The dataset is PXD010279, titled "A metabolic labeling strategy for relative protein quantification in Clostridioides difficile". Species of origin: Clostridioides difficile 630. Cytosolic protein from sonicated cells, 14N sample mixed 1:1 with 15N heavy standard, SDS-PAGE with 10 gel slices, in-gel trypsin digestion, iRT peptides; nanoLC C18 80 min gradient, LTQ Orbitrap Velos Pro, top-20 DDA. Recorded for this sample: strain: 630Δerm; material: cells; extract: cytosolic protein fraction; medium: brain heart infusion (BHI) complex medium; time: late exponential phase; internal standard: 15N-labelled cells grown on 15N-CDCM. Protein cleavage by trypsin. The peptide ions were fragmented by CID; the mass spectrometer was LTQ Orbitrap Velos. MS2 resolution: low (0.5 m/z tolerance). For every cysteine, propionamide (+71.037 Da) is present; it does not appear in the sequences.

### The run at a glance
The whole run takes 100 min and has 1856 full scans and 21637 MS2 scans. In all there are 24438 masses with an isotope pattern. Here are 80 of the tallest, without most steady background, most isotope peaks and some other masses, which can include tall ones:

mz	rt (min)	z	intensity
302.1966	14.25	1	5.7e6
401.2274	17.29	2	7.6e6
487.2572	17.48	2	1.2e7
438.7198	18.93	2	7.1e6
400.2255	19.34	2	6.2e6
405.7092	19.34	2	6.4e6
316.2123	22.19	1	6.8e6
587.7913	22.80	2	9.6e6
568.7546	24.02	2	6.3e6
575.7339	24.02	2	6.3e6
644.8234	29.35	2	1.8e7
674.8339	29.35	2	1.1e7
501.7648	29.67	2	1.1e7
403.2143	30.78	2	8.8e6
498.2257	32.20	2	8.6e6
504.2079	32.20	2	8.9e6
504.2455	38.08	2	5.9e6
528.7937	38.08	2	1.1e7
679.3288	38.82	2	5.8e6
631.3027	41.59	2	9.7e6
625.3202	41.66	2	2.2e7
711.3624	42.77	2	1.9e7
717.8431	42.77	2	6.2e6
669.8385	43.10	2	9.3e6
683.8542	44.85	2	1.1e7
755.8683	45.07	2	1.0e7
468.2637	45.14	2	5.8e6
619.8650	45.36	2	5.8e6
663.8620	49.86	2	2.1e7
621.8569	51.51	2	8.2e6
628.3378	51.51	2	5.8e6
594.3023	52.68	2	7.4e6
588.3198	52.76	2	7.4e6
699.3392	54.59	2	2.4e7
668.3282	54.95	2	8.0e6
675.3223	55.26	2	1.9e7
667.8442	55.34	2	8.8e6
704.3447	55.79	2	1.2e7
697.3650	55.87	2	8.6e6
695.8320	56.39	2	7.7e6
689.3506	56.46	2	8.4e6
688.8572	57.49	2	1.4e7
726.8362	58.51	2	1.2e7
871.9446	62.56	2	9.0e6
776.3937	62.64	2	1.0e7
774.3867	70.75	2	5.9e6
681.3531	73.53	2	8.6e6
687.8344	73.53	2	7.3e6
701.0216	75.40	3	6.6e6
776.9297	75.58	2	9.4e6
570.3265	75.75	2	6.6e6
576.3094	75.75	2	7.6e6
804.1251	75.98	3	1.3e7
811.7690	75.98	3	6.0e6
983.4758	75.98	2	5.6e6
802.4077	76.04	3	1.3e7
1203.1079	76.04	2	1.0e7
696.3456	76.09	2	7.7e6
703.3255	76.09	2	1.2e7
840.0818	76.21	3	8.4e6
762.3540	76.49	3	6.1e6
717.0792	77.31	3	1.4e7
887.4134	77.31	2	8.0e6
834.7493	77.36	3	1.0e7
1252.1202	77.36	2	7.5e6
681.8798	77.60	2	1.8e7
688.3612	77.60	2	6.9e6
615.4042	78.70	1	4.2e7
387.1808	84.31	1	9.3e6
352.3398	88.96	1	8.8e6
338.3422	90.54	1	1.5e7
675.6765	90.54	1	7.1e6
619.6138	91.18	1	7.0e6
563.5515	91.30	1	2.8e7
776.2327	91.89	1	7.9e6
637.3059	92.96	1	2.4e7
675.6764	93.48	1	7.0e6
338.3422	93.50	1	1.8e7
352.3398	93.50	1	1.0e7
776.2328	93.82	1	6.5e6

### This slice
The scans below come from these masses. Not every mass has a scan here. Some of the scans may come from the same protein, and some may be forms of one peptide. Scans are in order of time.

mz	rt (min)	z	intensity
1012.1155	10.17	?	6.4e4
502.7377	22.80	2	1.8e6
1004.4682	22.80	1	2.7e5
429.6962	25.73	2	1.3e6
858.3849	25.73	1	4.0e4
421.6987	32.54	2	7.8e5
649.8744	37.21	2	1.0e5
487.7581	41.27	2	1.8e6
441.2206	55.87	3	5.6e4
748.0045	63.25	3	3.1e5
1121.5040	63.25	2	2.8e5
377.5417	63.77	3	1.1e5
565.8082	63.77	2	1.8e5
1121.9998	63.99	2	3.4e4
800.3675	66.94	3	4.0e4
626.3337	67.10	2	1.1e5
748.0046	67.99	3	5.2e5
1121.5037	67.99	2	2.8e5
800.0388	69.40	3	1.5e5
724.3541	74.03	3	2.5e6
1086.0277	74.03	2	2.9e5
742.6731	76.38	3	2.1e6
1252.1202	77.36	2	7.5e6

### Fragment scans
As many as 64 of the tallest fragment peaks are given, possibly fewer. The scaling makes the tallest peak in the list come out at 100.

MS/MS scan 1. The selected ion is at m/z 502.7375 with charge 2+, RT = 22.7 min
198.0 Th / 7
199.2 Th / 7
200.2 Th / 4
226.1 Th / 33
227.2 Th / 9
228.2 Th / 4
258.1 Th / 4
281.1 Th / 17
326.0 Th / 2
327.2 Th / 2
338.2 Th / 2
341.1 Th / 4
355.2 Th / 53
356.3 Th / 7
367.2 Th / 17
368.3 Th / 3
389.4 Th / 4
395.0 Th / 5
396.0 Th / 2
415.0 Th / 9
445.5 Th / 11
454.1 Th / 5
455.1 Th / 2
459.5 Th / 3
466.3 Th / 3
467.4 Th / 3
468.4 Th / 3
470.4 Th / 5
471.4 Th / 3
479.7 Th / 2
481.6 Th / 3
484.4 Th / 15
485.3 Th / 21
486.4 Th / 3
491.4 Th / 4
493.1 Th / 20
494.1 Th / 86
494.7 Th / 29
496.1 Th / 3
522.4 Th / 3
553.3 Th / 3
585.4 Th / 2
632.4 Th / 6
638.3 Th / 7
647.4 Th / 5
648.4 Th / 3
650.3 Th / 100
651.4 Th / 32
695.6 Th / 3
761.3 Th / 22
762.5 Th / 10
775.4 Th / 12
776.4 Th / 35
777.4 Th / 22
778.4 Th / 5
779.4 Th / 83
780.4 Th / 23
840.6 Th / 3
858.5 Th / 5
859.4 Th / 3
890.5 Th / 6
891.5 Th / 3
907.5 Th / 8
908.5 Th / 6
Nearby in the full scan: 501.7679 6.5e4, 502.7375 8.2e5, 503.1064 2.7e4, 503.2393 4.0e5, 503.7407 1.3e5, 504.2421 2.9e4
Annotation:
y3 +GYK: 367.2
y5 +GE: 553.3
y6 +P: 650.3
y7 +E: 779.4
y8 +Q: 907.5
b2 +PQ: 226.1
b3 +E: 355.2
b6 +PGE: 638.3
b8 +GY: 858.5
y6-H2O: 632.4
y7-H2O: 761.3
y8-NH3: 890.5
y8-H2O++: 445.5
b3-NH3: 338.2
a3: 327.2
p-H2O++: 494.1
b3 13C: 356.3
y3 13C: 368.3
y6 13C: 651.4
y7-H2O 13C: 762.5
y7 13C: 780.4
b8 13C: 859.4
y8-NH3 13C: 891.5
y8 13C: 908.5
Candidate: PQEPGEGYK
Estimated confidence: 99%

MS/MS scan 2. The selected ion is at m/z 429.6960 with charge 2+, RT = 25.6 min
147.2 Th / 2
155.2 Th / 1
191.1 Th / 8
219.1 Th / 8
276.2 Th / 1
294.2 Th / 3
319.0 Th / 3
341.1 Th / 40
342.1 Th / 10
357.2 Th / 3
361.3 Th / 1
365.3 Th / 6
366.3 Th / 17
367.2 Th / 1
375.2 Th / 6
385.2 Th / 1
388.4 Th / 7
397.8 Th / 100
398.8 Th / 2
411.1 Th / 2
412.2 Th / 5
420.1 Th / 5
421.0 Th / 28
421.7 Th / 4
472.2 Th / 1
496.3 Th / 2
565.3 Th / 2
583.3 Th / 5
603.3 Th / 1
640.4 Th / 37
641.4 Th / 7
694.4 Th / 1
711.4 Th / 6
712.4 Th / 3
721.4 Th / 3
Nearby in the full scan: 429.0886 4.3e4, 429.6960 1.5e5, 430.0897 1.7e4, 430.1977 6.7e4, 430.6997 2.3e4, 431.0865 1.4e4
Annotation:
y1 +K: 147.2
y2 +F: 294.2
y3 +A: 365.3
y4 +M: 496.3
y5 +S: 583.3
y6 +G: 640.4
y7 +A: 711.4
b2 +M[+15.9949]A: 219.1
b7: 712.4
a2: 191.1
p-H2O++: 421.0
y6 13C: 641.4
Candidate: M[+15.9949]AGSMAFK
Estimated confidence: 99%

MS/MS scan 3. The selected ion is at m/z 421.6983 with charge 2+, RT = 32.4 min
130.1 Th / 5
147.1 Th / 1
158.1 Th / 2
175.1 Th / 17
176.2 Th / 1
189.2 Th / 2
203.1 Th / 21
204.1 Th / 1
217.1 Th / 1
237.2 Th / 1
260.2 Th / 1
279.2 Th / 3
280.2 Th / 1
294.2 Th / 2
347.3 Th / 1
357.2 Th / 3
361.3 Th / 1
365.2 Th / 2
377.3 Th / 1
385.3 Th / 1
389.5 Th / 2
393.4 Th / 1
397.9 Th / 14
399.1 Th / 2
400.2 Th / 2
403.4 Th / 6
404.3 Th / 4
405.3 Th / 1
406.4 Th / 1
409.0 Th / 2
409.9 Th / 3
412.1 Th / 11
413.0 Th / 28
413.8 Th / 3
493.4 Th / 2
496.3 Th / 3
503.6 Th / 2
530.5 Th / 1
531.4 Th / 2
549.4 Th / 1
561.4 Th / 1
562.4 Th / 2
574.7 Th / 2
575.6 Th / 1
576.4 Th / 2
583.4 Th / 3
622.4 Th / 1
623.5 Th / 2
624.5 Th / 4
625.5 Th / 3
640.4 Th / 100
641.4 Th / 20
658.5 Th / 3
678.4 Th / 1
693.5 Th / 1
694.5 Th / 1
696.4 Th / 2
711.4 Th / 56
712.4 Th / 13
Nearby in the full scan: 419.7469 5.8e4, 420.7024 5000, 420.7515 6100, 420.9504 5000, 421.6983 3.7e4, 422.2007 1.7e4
Against scan 2, this peptide measures about 16.00 Da lighter. Recurring here: that scan's y3, y4, y5, y6 and y7. Shifted by that mass: that scan's b2 to 203.1.
Annotation:
y3 +AFK: 365.2
y4 +M: 496.3
y5 +S: 583.4
y6 +G: 640.4
y7 +A: 711.4
b2 +MA: 203.1
y1-NH3: 130.1
a2: 175.1
p-H2O++: 413.0
y6 13C: 641.4
y7 13C: 712.4
Candidate: MAGSMAFK
Estimated confidence: 99%

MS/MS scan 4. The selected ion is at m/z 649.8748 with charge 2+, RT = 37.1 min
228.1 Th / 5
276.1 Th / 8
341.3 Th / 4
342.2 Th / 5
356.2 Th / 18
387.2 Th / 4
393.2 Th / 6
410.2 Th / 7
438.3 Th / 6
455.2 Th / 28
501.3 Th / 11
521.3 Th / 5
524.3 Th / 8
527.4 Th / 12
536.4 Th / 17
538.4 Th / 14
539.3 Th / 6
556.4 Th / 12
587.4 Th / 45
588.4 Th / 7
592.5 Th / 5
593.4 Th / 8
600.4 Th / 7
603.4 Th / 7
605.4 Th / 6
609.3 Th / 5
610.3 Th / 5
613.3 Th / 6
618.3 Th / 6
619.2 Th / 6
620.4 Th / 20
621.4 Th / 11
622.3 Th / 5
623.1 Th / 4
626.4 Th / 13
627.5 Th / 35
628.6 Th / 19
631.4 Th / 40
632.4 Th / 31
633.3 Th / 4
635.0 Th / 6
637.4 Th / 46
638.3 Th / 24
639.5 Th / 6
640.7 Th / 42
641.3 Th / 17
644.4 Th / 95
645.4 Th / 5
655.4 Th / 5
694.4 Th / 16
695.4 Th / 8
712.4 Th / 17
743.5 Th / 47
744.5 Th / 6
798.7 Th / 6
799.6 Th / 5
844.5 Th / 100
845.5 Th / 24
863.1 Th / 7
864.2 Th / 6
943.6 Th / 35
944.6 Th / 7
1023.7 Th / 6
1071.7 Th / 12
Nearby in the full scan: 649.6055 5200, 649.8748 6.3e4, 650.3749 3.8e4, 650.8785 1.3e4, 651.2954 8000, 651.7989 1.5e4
Annotation:
y2 +TR: 276.1
y5 +PTI: 587.4
y6 +G: 644.4
y7 +V: 743.5
y8 +T: 844.5
y9 +V: 943.6
y10 +Q: 1071.7
y10++: 536.4
y11++ +N: 593.4
b2 +IN: 228.1
b3 +Q: 356.2
b4 +V: 455.2
b5 +T: 556.4
b6 +V: 655.4
b7 +G: 712.4
b10 +PTI: 1023.7
y6-H2O: 626.4
y10-H2O++: 527.4
b4-NH3: 438.3
b5-H2O: 538.4
b6-H2O: 637.4
b7-H2O: 694.4
p-H2O++: 640.7
y5 13C: 588.4
b6-H2O 13C: 638.3
y6 13C: 645.4
y7 13C: 744.5
y8 13C: 845.5
y9 13C: 944.6
Candidate: INQVTVGPTITR
Estimated confidence: 99%

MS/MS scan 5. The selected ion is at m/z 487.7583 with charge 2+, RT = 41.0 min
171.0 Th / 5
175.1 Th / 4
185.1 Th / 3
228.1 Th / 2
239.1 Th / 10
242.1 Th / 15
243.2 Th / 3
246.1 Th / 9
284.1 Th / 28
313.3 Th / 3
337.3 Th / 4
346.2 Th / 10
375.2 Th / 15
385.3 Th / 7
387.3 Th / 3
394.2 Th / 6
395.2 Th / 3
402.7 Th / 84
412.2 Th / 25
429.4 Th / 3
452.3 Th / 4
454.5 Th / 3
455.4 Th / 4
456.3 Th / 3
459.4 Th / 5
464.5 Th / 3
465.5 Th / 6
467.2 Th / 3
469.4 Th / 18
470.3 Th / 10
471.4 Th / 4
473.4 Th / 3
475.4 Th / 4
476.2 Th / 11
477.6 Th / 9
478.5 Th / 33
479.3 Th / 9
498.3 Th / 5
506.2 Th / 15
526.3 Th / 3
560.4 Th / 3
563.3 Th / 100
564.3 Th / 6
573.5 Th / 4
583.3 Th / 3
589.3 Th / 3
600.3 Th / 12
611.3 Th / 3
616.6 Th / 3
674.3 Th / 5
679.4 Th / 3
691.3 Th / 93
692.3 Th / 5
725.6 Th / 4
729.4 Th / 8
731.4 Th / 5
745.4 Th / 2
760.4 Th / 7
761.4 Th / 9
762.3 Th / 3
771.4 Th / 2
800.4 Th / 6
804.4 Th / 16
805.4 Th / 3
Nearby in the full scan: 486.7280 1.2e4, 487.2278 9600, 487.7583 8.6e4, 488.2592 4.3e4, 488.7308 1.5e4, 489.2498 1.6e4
Annotation:
y1 +R: 175.1
y2 +A: 246.1
y3 +E: 375.2
y4 +M: 506.2
y5 +G: 563.3
y6 +Q: 691.3
y6++: 346.2
y7 +I: 804.4
y7++: 402.7
b2 +GL: 171.0
b3 +I: 284.1
b4 +Q: 412.2
b5 +G: 469.4
b6 +M: 600.3
b7 +E: 729.4
b8 +A: 800.4
y2-H2O: 228.1
y6-NH3: 674.3
b4-H2O: 394.2
b5-NH3: 452.3
b6-NH3: 583.3
p-H2O++: 478.5
y5 13C: 564.3
y6 13C: 692.3
y7 13C: 805.4
Candidate: GLIQGMEAR
Estimated confidence: 99%

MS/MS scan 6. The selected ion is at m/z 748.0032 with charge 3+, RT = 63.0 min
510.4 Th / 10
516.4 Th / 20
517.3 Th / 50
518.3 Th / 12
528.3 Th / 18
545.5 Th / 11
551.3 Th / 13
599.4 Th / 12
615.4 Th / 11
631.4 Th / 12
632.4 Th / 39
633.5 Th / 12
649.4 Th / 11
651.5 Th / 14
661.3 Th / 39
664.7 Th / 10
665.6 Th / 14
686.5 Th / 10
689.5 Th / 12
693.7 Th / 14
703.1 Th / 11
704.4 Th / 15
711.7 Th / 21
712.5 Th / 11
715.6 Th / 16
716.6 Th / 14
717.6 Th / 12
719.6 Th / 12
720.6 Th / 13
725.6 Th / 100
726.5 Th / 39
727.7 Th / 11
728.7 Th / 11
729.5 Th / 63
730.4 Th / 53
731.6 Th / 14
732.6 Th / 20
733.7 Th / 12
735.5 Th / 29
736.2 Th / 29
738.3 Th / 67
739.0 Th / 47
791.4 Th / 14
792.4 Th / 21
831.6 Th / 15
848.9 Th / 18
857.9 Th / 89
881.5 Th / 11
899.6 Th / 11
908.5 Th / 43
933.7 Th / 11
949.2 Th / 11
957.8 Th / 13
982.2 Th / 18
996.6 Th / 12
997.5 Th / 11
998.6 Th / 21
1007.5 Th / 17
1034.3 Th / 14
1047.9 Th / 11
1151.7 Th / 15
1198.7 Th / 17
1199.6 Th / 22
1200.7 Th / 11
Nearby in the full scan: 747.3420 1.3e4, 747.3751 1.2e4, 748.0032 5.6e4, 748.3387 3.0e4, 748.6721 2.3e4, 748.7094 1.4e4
Annotation:
y6: 661.3
y7 +M: 792.4
y15++: 857.9
y16++ +T: 908.5
y18++ +VV: 1007.5
b5: 528.3
b13++: 725.6
b14++ +M: 791.4
b5-H2O: 510.4
Candidate: VEVVTPEDYM[+15.9949]GDVMGDLNSR
Estimated confidence: 85%
Next best: something unlisted, probability 15%

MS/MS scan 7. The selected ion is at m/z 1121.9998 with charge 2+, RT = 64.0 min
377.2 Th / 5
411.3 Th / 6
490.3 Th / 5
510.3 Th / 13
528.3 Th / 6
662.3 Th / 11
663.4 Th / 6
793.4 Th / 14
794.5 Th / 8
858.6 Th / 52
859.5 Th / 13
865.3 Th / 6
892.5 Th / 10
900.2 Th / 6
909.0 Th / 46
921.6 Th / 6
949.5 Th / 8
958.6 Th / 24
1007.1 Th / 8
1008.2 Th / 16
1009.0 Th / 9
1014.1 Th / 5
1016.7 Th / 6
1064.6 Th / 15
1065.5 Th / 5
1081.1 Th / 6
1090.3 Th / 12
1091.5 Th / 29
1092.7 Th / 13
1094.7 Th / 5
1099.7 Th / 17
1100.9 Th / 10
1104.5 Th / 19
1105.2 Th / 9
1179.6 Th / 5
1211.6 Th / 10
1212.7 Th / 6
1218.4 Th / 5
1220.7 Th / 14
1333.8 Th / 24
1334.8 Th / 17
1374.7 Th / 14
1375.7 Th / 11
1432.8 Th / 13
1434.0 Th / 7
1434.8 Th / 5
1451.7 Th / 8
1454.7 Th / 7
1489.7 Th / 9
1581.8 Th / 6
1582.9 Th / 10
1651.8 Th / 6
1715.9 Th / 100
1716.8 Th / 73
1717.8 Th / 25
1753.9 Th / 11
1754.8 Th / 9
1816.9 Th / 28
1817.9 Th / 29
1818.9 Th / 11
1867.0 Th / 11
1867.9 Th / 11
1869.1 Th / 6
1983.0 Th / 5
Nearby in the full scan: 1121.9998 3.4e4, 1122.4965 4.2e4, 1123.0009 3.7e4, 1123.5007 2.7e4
Annotation:
y3 +N[+0.9840]SR: 377.2
y4 +L: 490.3
y6 +GD: 662.3
y7 +M: 793.4
y8 +V: 892.5
y10 +GD: 1064.6
y11 +M[+15.9949]: 1211.6
y12 +Y: 1374.7
y13 +D: 1489.7
y15 +PE: 1715.9
y15++: 858.6
y16 +T: 1816.9
y16++: 909.0
y17++ +V: 958.6
y18++ +V: 1008.2
b10: 1179.6
b14: 1581.8
b16 +GD: 1753.9
b17 +L: 1867.0
y16-H2O++: 900.2
y17-H2O++: 949.5
b5-H2O: 510.3
b12-H2O: 1333.8
b13-H2O: 1432.8
y7 13C: 794.5
y10 13C: 1065.5
y11 13C: 1212.7
b12-H2O 13C: 1334.8
y12 13C: 1375.7
b13-H2O 13C: 1434.0
y15 13C: 1716.8
b16 13C: 1754.8
y16 13C: 1817.9
b17 13C: 1867.9
Candidate: VEVVTPEDYM[+15.9949]GDVMGDLN[+0.9840]SR
Estimated confidence: 95%

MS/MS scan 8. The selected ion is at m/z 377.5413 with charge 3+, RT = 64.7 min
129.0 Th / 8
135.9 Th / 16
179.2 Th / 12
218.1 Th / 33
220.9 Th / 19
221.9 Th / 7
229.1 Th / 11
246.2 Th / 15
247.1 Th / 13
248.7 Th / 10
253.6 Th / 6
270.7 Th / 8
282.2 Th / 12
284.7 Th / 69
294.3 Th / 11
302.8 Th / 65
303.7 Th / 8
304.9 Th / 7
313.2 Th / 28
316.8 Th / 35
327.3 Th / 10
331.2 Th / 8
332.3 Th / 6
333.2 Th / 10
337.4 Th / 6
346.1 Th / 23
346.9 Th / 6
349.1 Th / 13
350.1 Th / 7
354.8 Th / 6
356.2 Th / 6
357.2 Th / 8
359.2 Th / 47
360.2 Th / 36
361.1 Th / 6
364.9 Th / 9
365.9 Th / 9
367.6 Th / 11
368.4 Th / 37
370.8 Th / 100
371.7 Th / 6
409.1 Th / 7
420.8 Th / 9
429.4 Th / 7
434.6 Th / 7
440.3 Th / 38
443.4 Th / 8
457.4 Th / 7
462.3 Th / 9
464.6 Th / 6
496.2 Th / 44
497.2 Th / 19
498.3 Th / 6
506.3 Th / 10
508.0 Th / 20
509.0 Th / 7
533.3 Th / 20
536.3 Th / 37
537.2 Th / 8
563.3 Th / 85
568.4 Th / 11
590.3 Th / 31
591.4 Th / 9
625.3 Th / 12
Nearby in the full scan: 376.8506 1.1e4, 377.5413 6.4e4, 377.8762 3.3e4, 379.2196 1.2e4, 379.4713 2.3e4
Compared with scan 5, this peptide measures about 156.10 Da heavier. Shared peaks include that scan's y2, y4, y5 and y6++. Shifted by that mass: that scan's b2 to 327.3 (b3 here), b3 to 440.3 (b4 here), b4 to 568.4 (b5 here), b5 to 625.3 (b6 here).
Annotation:
y2 +AR: 246.2
y4 +ME: 506.3
y5 +G: 563.3
y5++: 282.2
y6++ +Q: 346.1
b3 +RGL: 327.3
b4 +I: 440.3
b4++: 220.9
b5 +Q: 568.4
b5++: 284.7
b6 +G: 625.3
b6++: 313.2
b8++ +ME: 443.4
y2-NH3: 229.1
y3-H2O: 357.2
Candidate: RGLIQGMEAR
Estimated confidence: 99%

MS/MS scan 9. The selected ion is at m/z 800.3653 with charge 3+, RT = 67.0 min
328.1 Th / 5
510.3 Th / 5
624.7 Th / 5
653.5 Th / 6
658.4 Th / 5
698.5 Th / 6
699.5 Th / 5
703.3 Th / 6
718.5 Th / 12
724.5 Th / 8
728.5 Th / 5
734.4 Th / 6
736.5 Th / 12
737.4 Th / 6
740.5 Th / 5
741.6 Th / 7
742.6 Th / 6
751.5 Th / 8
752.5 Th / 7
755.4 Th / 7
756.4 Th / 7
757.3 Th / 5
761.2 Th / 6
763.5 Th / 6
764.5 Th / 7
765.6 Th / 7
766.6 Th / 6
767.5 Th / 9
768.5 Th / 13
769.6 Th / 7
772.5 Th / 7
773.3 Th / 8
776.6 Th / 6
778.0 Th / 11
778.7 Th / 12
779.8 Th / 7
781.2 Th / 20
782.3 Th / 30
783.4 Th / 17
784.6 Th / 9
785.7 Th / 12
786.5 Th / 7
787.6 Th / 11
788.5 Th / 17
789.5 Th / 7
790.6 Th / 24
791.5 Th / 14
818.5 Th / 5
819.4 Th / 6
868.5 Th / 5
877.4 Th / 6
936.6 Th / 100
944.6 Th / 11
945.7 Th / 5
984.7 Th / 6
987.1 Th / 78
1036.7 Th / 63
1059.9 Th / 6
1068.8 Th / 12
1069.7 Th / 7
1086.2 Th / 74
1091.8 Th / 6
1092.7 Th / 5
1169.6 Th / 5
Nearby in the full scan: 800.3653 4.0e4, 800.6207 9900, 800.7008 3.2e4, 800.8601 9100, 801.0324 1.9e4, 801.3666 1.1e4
Compared with scan 7, this peptide measures about 156.09 Da heavier. Moved by the same mass, divided by the ion's charge: that scan's y6 to 818.5 (y7 here), y15++ to 936.6 (y16++ here), y16++ to 987.1 (y17++ here), y17++ to 1036.7 (y18++ here), y18++ to 1086.2 (y19++ here).
Annotation:
y7: 818.5
y16++: 936.6
y17++ +T: 987.1
y18++ +V: 1036.7
y19++ +V: 1086.2
y19+++: 724.5
y20+++ +E: 767.5
b3 +VEV: 328.1
b16++: 877.4
b5-H2O: 510.3
b7-H2O: 736.5
b14-H2O++: 782.3
b7-H2O 13C: 737.4
Candidate: VEVVTPEDYM[+15.9949]GDVMGDLN[+0.9840]SRR
Estimated confidence: 50%
Next best: VEVVTPEDYMGDVM[+15.9949]GDLN[+0.9840]SRR, probability 35%; something unlisted, probability 15%
These differ only in where the modification sits.

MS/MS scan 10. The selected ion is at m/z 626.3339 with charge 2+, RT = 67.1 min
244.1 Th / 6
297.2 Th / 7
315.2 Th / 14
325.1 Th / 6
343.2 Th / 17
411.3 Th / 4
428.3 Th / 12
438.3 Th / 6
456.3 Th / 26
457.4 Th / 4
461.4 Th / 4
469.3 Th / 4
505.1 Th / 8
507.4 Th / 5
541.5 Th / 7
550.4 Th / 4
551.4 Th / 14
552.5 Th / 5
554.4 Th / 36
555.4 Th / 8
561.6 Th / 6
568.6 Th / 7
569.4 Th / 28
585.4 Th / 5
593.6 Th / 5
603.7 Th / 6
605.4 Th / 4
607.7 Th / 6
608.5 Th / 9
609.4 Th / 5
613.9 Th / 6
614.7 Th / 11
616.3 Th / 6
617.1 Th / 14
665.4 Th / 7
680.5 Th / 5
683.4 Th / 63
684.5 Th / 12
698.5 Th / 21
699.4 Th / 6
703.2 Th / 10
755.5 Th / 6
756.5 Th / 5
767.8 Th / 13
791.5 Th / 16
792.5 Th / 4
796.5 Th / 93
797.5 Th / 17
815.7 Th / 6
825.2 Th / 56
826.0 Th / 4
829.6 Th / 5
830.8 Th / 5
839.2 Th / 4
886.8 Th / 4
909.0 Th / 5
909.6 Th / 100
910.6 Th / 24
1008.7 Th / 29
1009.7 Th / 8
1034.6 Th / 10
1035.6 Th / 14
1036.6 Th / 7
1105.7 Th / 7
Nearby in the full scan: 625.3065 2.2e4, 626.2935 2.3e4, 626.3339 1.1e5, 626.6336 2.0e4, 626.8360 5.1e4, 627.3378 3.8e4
Annotation:
y3 +YFK: 457.4
y4 +P: 554.4
y5 +E: 683.4
y6 +L: 796.5
y7 +L: 909.6
y8 +V: 1008.7
y8++: 505.1
b3 +GN[+0.9840]A: 244.1
b4 +V: 343.2
b5 +L: 456.3
b6 +L: 569.4
b7 +E: 698.5
b10 +PYF: 1105.7
y5-H2O: 665.4
b4-H2O: 325.1
b5-H2O: 438.3
b6-H2O: 551.4
b7-H2O: 680.5
a4: 315.2
a5: 428.3
y4 13C: 555.4
y5 13C: 684.5
b7 13C: 699.4
y6 13C: 797.5
y7 13C: 910.6
y8 13C: 1009.7
Candidate: GN[+0.9840]AVLLEPYFK
Estimated confidence: 98%

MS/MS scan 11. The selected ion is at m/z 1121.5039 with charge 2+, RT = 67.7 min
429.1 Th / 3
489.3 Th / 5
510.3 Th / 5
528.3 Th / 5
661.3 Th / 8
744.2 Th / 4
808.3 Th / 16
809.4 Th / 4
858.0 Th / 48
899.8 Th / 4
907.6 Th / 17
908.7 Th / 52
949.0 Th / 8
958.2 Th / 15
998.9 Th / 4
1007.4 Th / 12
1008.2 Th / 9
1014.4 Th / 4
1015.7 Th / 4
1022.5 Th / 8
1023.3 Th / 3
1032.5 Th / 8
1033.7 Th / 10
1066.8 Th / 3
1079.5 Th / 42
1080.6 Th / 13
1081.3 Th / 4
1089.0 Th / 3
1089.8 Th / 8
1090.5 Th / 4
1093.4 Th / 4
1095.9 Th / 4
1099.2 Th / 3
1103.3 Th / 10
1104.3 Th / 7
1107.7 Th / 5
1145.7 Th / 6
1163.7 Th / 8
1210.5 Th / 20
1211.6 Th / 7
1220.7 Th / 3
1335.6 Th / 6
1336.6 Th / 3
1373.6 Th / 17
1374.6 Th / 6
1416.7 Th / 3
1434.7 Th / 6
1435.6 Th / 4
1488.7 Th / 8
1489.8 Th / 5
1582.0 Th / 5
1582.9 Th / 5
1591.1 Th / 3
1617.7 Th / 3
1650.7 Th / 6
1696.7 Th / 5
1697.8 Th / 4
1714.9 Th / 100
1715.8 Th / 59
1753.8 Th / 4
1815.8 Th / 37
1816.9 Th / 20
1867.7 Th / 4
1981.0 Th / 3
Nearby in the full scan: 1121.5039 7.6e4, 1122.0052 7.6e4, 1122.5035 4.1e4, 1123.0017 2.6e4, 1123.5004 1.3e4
The same neutral mass as scan 6, in a different charge state, but 5 min later. A modification may sit on another residue here, which would move the fragments between the two sites. Shared peaks include that scan's b5, y6, y15++, y16++ and y18++.
Annotation:
y4: 489.3
y6 +GD: 661.3
y7 +M[+15.9949]: 808.3
y8 +V: 907.6
y9 +D: 1022.5
y10 +G: 1079.5
y11 +M: 1210.5
y12 +Y: 1373.6
y13 +D: 1488.7
y14 +E: 1617.7
y15 +P: 1714.9
y15++: 858.0
y16 +T: 1815.8
y16++: 908.7
y17++ +V: 958.2
y18++ +V: 1007.4
b5: 528.3
b9: 1032.5
b10 +M: 1163.7
b11 +G: 1220.7
b12 +D: 1335.6
b13 +V: 1434.7
b16 +M[+15.9949]GD: 1753.8
b18 +LN: 1981.0
y15-H2O: 1696.7
y17-H2O++: 949.0
b5-H2O: 510.3
b9-H2O: 1014.4
b10-H2O: 1145.7
b13-H2O: 1416.7
y10 13C: 1080.6
y11 13C: 1211.6
b12 13C: 1336.6
y12 13C: 1374.6
b13 13C: 1435.6
y13 13C: 1489.8
y15-H2O 13C: 1697.8
y15 13C: 1715.8
y16 13C: 1816.9
Candidate: VEVVTPEDYMGDVM[+15.9949]GDLNSR
Estimated confidence: 99%

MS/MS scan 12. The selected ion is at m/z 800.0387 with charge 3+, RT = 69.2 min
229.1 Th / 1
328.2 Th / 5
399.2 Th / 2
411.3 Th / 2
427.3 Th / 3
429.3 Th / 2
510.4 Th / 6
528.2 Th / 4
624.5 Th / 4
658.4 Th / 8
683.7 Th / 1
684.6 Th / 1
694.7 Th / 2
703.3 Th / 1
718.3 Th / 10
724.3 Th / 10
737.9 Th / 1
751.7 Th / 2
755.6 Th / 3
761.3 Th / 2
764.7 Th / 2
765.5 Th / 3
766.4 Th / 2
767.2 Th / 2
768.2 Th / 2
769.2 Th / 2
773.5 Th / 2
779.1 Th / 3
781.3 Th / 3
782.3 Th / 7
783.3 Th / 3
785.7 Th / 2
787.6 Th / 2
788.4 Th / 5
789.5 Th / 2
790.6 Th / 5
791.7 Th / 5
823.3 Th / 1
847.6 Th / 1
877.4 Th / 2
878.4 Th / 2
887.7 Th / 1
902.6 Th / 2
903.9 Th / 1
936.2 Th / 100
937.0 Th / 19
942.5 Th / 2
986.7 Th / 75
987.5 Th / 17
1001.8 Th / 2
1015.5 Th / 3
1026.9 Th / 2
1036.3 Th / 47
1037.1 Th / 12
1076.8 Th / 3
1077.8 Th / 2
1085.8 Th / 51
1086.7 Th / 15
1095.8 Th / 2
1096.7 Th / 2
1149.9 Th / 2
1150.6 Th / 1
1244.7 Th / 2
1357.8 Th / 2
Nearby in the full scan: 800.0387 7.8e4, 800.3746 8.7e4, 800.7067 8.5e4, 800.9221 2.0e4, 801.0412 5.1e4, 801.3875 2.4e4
Compared with scan 11, this peptide measures about 156.10 Da heavier. Shared peaks include that scan's b5. Shifted by that mass, divided by the ion's charge: scan 11's y15++ to 936.2 (y16++ here), y16++ to 986.7 (y17++ here), y17++ to 1036.3 (y18++ here), y18++ to 1085.8 (y19++ here).
Annotation:
y13++: 765.5
y16++ +PED: 936.2
y16+++: 624.5
y17++ +T: 986.7
y18++ +V: 1036.3
y19++ +V: 1085.8
y19+++: 724.3
b3 +VEV: 328.2
b4 +V: 427.3
b5 +T: 528.2
b5-H2O: 510.4
b14-H2O++: 782.3
y19-H2O+++ or y19-NH3+++: 718.3
Candidate: VEVVTPEDYM[+15.9949]GDVMGDLNSRR
Estimated confidence: 50%
Next best: VEVVTPEDYMGDVM[+15.9949]GDLNSRR, probability 40%
These differ only in where the modification sits.

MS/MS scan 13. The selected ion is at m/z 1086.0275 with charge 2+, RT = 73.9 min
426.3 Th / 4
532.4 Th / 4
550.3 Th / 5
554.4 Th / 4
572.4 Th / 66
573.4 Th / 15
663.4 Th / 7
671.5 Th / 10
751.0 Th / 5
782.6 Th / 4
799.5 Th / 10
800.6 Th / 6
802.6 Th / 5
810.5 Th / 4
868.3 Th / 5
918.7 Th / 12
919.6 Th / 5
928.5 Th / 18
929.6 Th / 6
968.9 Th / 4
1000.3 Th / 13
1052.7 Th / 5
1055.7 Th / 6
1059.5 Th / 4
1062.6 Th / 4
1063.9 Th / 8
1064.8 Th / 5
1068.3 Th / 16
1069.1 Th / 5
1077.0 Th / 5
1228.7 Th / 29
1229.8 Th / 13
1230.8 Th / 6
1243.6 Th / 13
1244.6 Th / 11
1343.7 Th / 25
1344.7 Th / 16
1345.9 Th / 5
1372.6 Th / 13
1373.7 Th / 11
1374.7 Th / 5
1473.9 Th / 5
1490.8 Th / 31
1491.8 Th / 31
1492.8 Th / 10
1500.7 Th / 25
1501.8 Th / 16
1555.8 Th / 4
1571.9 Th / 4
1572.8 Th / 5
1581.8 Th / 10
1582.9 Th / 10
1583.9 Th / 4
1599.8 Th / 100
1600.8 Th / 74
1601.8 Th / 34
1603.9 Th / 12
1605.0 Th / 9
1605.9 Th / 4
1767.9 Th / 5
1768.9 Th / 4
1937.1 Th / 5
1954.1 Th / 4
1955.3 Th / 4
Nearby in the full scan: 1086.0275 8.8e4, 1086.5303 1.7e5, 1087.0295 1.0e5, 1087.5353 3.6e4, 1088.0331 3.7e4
Annotation:
y6: 572.4
y7 +V: 671.5
y8 +Q: 799.5
y9 +E: 928.5
y11 +HY: 1228.7
y12 +D: 1343.7
y13 +F: 1490.8
y14 +I: 1603.9
y14++: 802.6
y16++ +TM: 918.7
y17++ +Y: 1000.3
b10: 1243.6
b11 +E: 1372.6
b12 +Q: 1500.7
b12++: 751.0
b13 +V: 1599.8
b15 +PA: 1767.9
b17 +SV: 1954.1
y6-H2O: 554.4
b5-H2O: 550.3
b6-H2O: 663.4
b7-H2O: 810.5
b9-H2O: 1062.6
b13-H2O: 1581.8
b13-NH3: 1582.9
b17-NH3: 1937.1
p-H2O++: 1077.0
y6 13C: 573.4
y8 13C: 800.6
y9 13C: 929.6
y11 13C: 1229.8
b10 13C: 1244.6
y12 13C: 1344.7
b11 13C: 1373.7
y13 13C: 1491.8
b12 13C: 1501.8
b13-NH3 13C: 1583.9
b13 13C: 1600.8
y14 13C: 1605.0
b15 13C: 1768.9
b17 13C: 1955.3
Candidate: ATYTMIFDHYEQVPASVAK
Estimated confidence: 99%

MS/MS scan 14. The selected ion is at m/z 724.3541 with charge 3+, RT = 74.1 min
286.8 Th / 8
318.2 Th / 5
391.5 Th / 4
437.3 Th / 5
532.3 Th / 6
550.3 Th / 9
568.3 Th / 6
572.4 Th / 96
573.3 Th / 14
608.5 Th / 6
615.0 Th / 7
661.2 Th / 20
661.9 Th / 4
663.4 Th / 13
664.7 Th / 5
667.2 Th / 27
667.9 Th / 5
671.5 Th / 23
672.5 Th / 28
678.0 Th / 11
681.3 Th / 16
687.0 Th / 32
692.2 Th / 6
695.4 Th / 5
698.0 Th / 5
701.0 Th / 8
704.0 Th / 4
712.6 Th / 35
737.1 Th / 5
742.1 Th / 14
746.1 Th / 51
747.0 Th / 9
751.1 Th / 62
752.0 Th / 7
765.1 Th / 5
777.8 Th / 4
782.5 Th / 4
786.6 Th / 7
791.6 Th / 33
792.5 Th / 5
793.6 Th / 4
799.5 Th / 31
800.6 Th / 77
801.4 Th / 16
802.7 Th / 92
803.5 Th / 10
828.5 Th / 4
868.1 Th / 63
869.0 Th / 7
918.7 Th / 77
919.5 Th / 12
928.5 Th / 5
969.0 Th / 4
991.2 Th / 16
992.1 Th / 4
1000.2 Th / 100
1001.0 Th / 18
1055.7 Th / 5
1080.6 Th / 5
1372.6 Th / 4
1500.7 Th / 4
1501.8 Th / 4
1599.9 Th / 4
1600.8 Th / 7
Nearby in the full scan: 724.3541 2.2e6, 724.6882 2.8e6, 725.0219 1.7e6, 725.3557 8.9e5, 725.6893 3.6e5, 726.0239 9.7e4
Same neutral mass as scan 13, at another charge and at about the same time. Shared peaks include that scan's b13, y6, y7, y8, y9, y14++, y16++ and y17++.
Annotation:
y6: 572.4
y6++: 286.8
y7 +V: 671.5
y8 +Q: 799.5
y9 +E: 928.5
y11++ +HY: 615.0
y12++ +D: 672.5
y13++ +F: 746.1
y14++ +I: 802.7
y15++ +M: 868.1
y16++ +T: 918.7
y17++ +Y: 1000.2
y17+++: 667.2
y18+++ +T: 701.0
b4: 437.3
b5 +M: 568.3
b6 +I: 681.3
b7 +F: 828.5
b9 +DH: 1080.6
b11 +YE: 1372.6
b11++: 687.0
b12 +Q: 1500.7
b12++: 751.1
b13 +V: 1599.9
b13++: 800.6
y8-NH3: 782.5
y17-H2O++: 991.2
y17-H2O+++: 661.2
b3-H2O: 318.2
b5-H2O: 550.3
b11-H2O++: 678.0
b12-H2O++: 742.1
b13-H2O++: 791.6
b6-H2O or y12-H2O++: 663.4
y6 13C: 573.3
b12 13C: 1501.8
Candidate: ATYTMIFDHYEQVPASVAK
Estimated confidence: 99%

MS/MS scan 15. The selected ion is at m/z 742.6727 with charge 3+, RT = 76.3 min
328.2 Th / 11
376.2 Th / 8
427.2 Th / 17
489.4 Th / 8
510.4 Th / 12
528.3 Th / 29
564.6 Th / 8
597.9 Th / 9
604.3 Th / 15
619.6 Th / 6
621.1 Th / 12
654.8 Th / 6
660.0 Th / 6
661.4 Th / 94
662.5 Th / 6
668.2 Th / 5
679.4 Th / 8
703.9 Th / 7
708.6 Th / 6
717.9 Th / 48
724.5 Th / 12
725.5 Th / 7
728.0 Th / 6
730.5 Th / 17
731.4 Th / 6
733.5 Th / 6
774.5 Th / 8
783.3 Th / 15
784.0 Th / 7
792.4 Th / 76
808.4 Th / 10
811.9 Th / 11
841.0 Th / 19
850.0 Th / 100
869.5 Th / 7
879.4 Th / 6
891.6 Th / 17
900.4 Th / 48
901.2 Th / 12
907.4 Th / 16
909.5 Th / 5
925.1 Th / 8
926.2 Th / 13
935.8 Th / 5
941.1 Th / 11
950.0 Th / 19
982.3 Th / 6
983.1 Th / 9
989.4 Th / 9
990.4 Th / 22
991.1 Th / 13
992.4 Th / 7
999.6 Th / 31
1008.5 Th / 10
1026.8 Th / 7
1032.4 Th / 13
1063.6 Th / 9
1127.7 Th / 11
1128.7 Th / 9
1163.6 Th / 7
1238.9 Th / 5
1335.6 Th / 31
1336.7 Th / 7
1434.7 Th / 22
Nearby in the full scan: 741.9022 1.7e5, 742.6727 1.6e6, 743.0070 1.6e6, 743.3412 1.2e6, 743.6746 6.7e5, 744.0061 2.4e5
Relative to scan 6, this peptide measures about 15.99 Da lighter. The peaks in common include scan 6's b5, y6 and y7. Shifted by that mass, divided by the ion's charge: that scan's b13++ to 717.9, b14++ to 783.3, y15++ to 850.0, y16++ to 900.4, y18++ to 999.6.
Annotation:
y3 +NSR: 376.2
y4 +L: 489.4
y5 +D: 604.3
y6 +G: 661.4
y7 +M: 792.4
y8 +V: 891.6
y10 +GD: 1063.6
y11++ +M: 597.9
y12++ +Y: 679.4
y15++ +PED: 850.0
y16++ +T: 900.4
y17++ +V: 950.0
y18++ +V: 999.6
b3 +VEV: 328.2
b4 +V: 427.2
b5 +T: 528.3
b8 +PED: 869.5
b9 +Y: 1032.4
b10 +M: 1163.6
b12 +GD: 1335.6
b13 +V: 1434.7
b13++: 717.9
b14++ +M: 783.3
b15++ +G: 811.9
b17++ +DL: 926.2
b18++ +N: 983.1
b19++ +S: 1026.8
y9-NH3: 989.4
y13-H2O++: 728.0
y15-H2O++: 841.0
y17-H2O++: 941.1
b5-H2O: 510.4
b14-H2O++ or y7-H2O: 774.5
y6 13C: 662.5
b12 13C: 1336.7
Candidate: VEVVTPEDYMGDVMGDLNSR
Estimated confidence: 99%

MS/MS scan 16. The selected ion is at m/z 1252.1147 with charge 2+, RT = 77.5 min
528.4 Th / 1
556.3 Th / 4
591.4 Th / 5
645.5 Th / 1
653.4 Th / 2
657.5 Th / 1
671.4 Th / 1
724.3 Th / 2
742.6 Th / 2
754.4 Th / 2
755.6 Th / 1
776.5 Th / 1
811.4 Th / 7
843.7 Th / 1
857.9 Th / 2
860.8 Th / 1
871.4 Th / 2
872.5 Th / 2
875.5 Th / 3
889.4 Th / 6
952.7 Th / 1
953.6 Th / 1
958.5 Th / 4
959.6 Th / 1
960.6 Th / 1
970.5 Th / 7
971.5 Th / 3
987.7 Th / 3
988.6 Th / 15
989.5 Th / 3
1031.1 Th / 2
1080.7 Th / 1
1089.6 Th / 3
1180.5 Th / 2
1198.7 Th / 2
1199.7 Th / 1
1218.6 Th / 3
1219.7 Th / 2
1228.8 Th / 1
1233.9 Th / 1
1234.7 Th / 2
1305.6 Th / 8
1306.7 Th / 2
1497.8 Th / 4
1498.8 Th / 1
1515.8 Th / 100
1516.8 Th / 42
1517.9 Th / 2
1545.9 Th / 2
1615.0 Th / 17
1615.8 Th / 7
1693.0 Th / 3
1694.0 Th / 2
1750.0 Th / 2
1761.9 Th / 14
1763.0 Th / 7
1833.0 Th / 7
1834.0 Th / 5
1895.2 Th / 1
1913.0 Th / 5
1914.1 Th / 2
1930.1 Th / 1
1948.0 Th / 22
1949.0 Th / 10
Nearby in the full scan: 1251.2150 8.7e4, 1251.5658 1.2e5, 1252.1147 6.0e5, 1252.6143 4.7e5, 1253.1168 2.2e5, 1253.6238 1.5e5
Annotation:
y5: 591.4
y7 +GY: 811.4
y8 +F: 958.5
y9 +M: 1089.6
y10 +E: 1218.6
y11 +S: 1305.6
y13 +PL: 1515.8
y14 +V: 1615.0
y15 +F: 1761.9
y16 +A: 1833.0
y17 +N[+0.9840]: 1948.0
y18++ +I: 1031.1
b6: 556.3
b7 +N[+0.9840]: 671.4
b9 +AF: 889.4
b10 +V: 988.6
b12 +PL: 1198.7
b15 +SEM: 1545.9
b16 +F: 1693.0
b18 +GY: 1913.0
y13-H2O: 1497.8
b9-H2O: 871.4
b10-H2O: 970.5
y8 13C: 959.6
b10 13C: 989.5
b12 13C: 1199.7
y10 13C: 1219.7
y11 13C: 1306.7
y13 13C: 1516.8
y14 13C: 1615.8
b16 13C: 1694.0
y15 13C: 1763.0
y16 13C: 1834.0
b18 13C: 1914.1
y17 13C: 1949.0
Candidate: SGAQVIN[+0.9840]AFVPLSEMFGYSTDLR
Estimated confidence: 98%

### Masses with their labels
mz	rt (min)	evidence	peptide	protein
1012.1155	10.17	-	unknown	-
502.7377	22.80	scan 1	PQEPGEGYK	fusA
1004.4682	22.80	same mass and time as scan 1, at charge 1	PQEPGEGYK	fusA
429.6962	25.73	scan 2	M[+15.9949]AGSMAFK	fusA
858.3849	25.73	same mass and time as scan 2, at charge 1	M[+15.9949]AGSMAFK	fusA
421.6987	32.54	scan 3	MAGSMAFK	fusA
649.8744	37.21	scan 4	INQVTVGPTITR	ftsK
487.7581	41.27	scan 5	GLIQGMEAR	fusA
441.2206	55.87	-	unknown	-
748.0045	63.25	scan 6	VEVVTPEDYM[+15.9949]GDVMGDLNSR	fusA
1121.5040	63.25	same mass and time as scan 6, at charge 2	VEVVTPEDYM[+15.9949]GDVMGDLNSR	fusA
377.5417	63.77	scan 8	RGLIQGMEAR	fusA
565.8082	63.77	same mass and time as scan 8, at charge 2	RGLIQGMEAR	fusA
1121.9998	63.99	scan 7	VEVVTPEDYM[+15.9949]GDVMGDLN[+0.9840]SR	fusA
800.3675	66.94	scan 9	VEVVTPEDYM[+15.9949]GDVMGDLN[+0.9840]SRR (site uncertain)	fusA
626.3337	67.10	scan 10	GN[+0.9840]AVLLEPYFK	fusA
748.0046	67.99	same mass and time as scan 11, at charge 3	VEVVTPEDYMGDVM[+15.9949]GDLNSR	fusA
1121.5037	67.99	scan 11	VEVVTPEDYMGDVM[+15.9949]GDLNSR	fusA
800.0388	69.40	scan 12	VEVVTPEDYM[+15.9949]GDVMGDLNSRR (site uncertain)	fusA
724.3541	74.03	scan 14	ATYTMIFDHYEQVPASVAK	fusA
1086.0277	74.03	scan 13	ATYTMIFDHYEQVPASVAK	fusA
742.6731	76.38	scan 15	VEVVTPEDYMGDVMGDLNSR	fusA
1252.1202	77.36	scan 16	SGAQVIN[+0.9840]AFVPLSEMFGYSTDLR	fusA

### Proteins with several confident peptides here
- Scans 1, 2, 3, 5, 6, 7, 8, 9, 10, 11, 12, 13, 14, 15 and 16: 9 peptides of Elongation factor G (fusA, Q18CF4). These scans cover residues 513-521, 581-588, 594-657 and 664-682 of its 688 residues.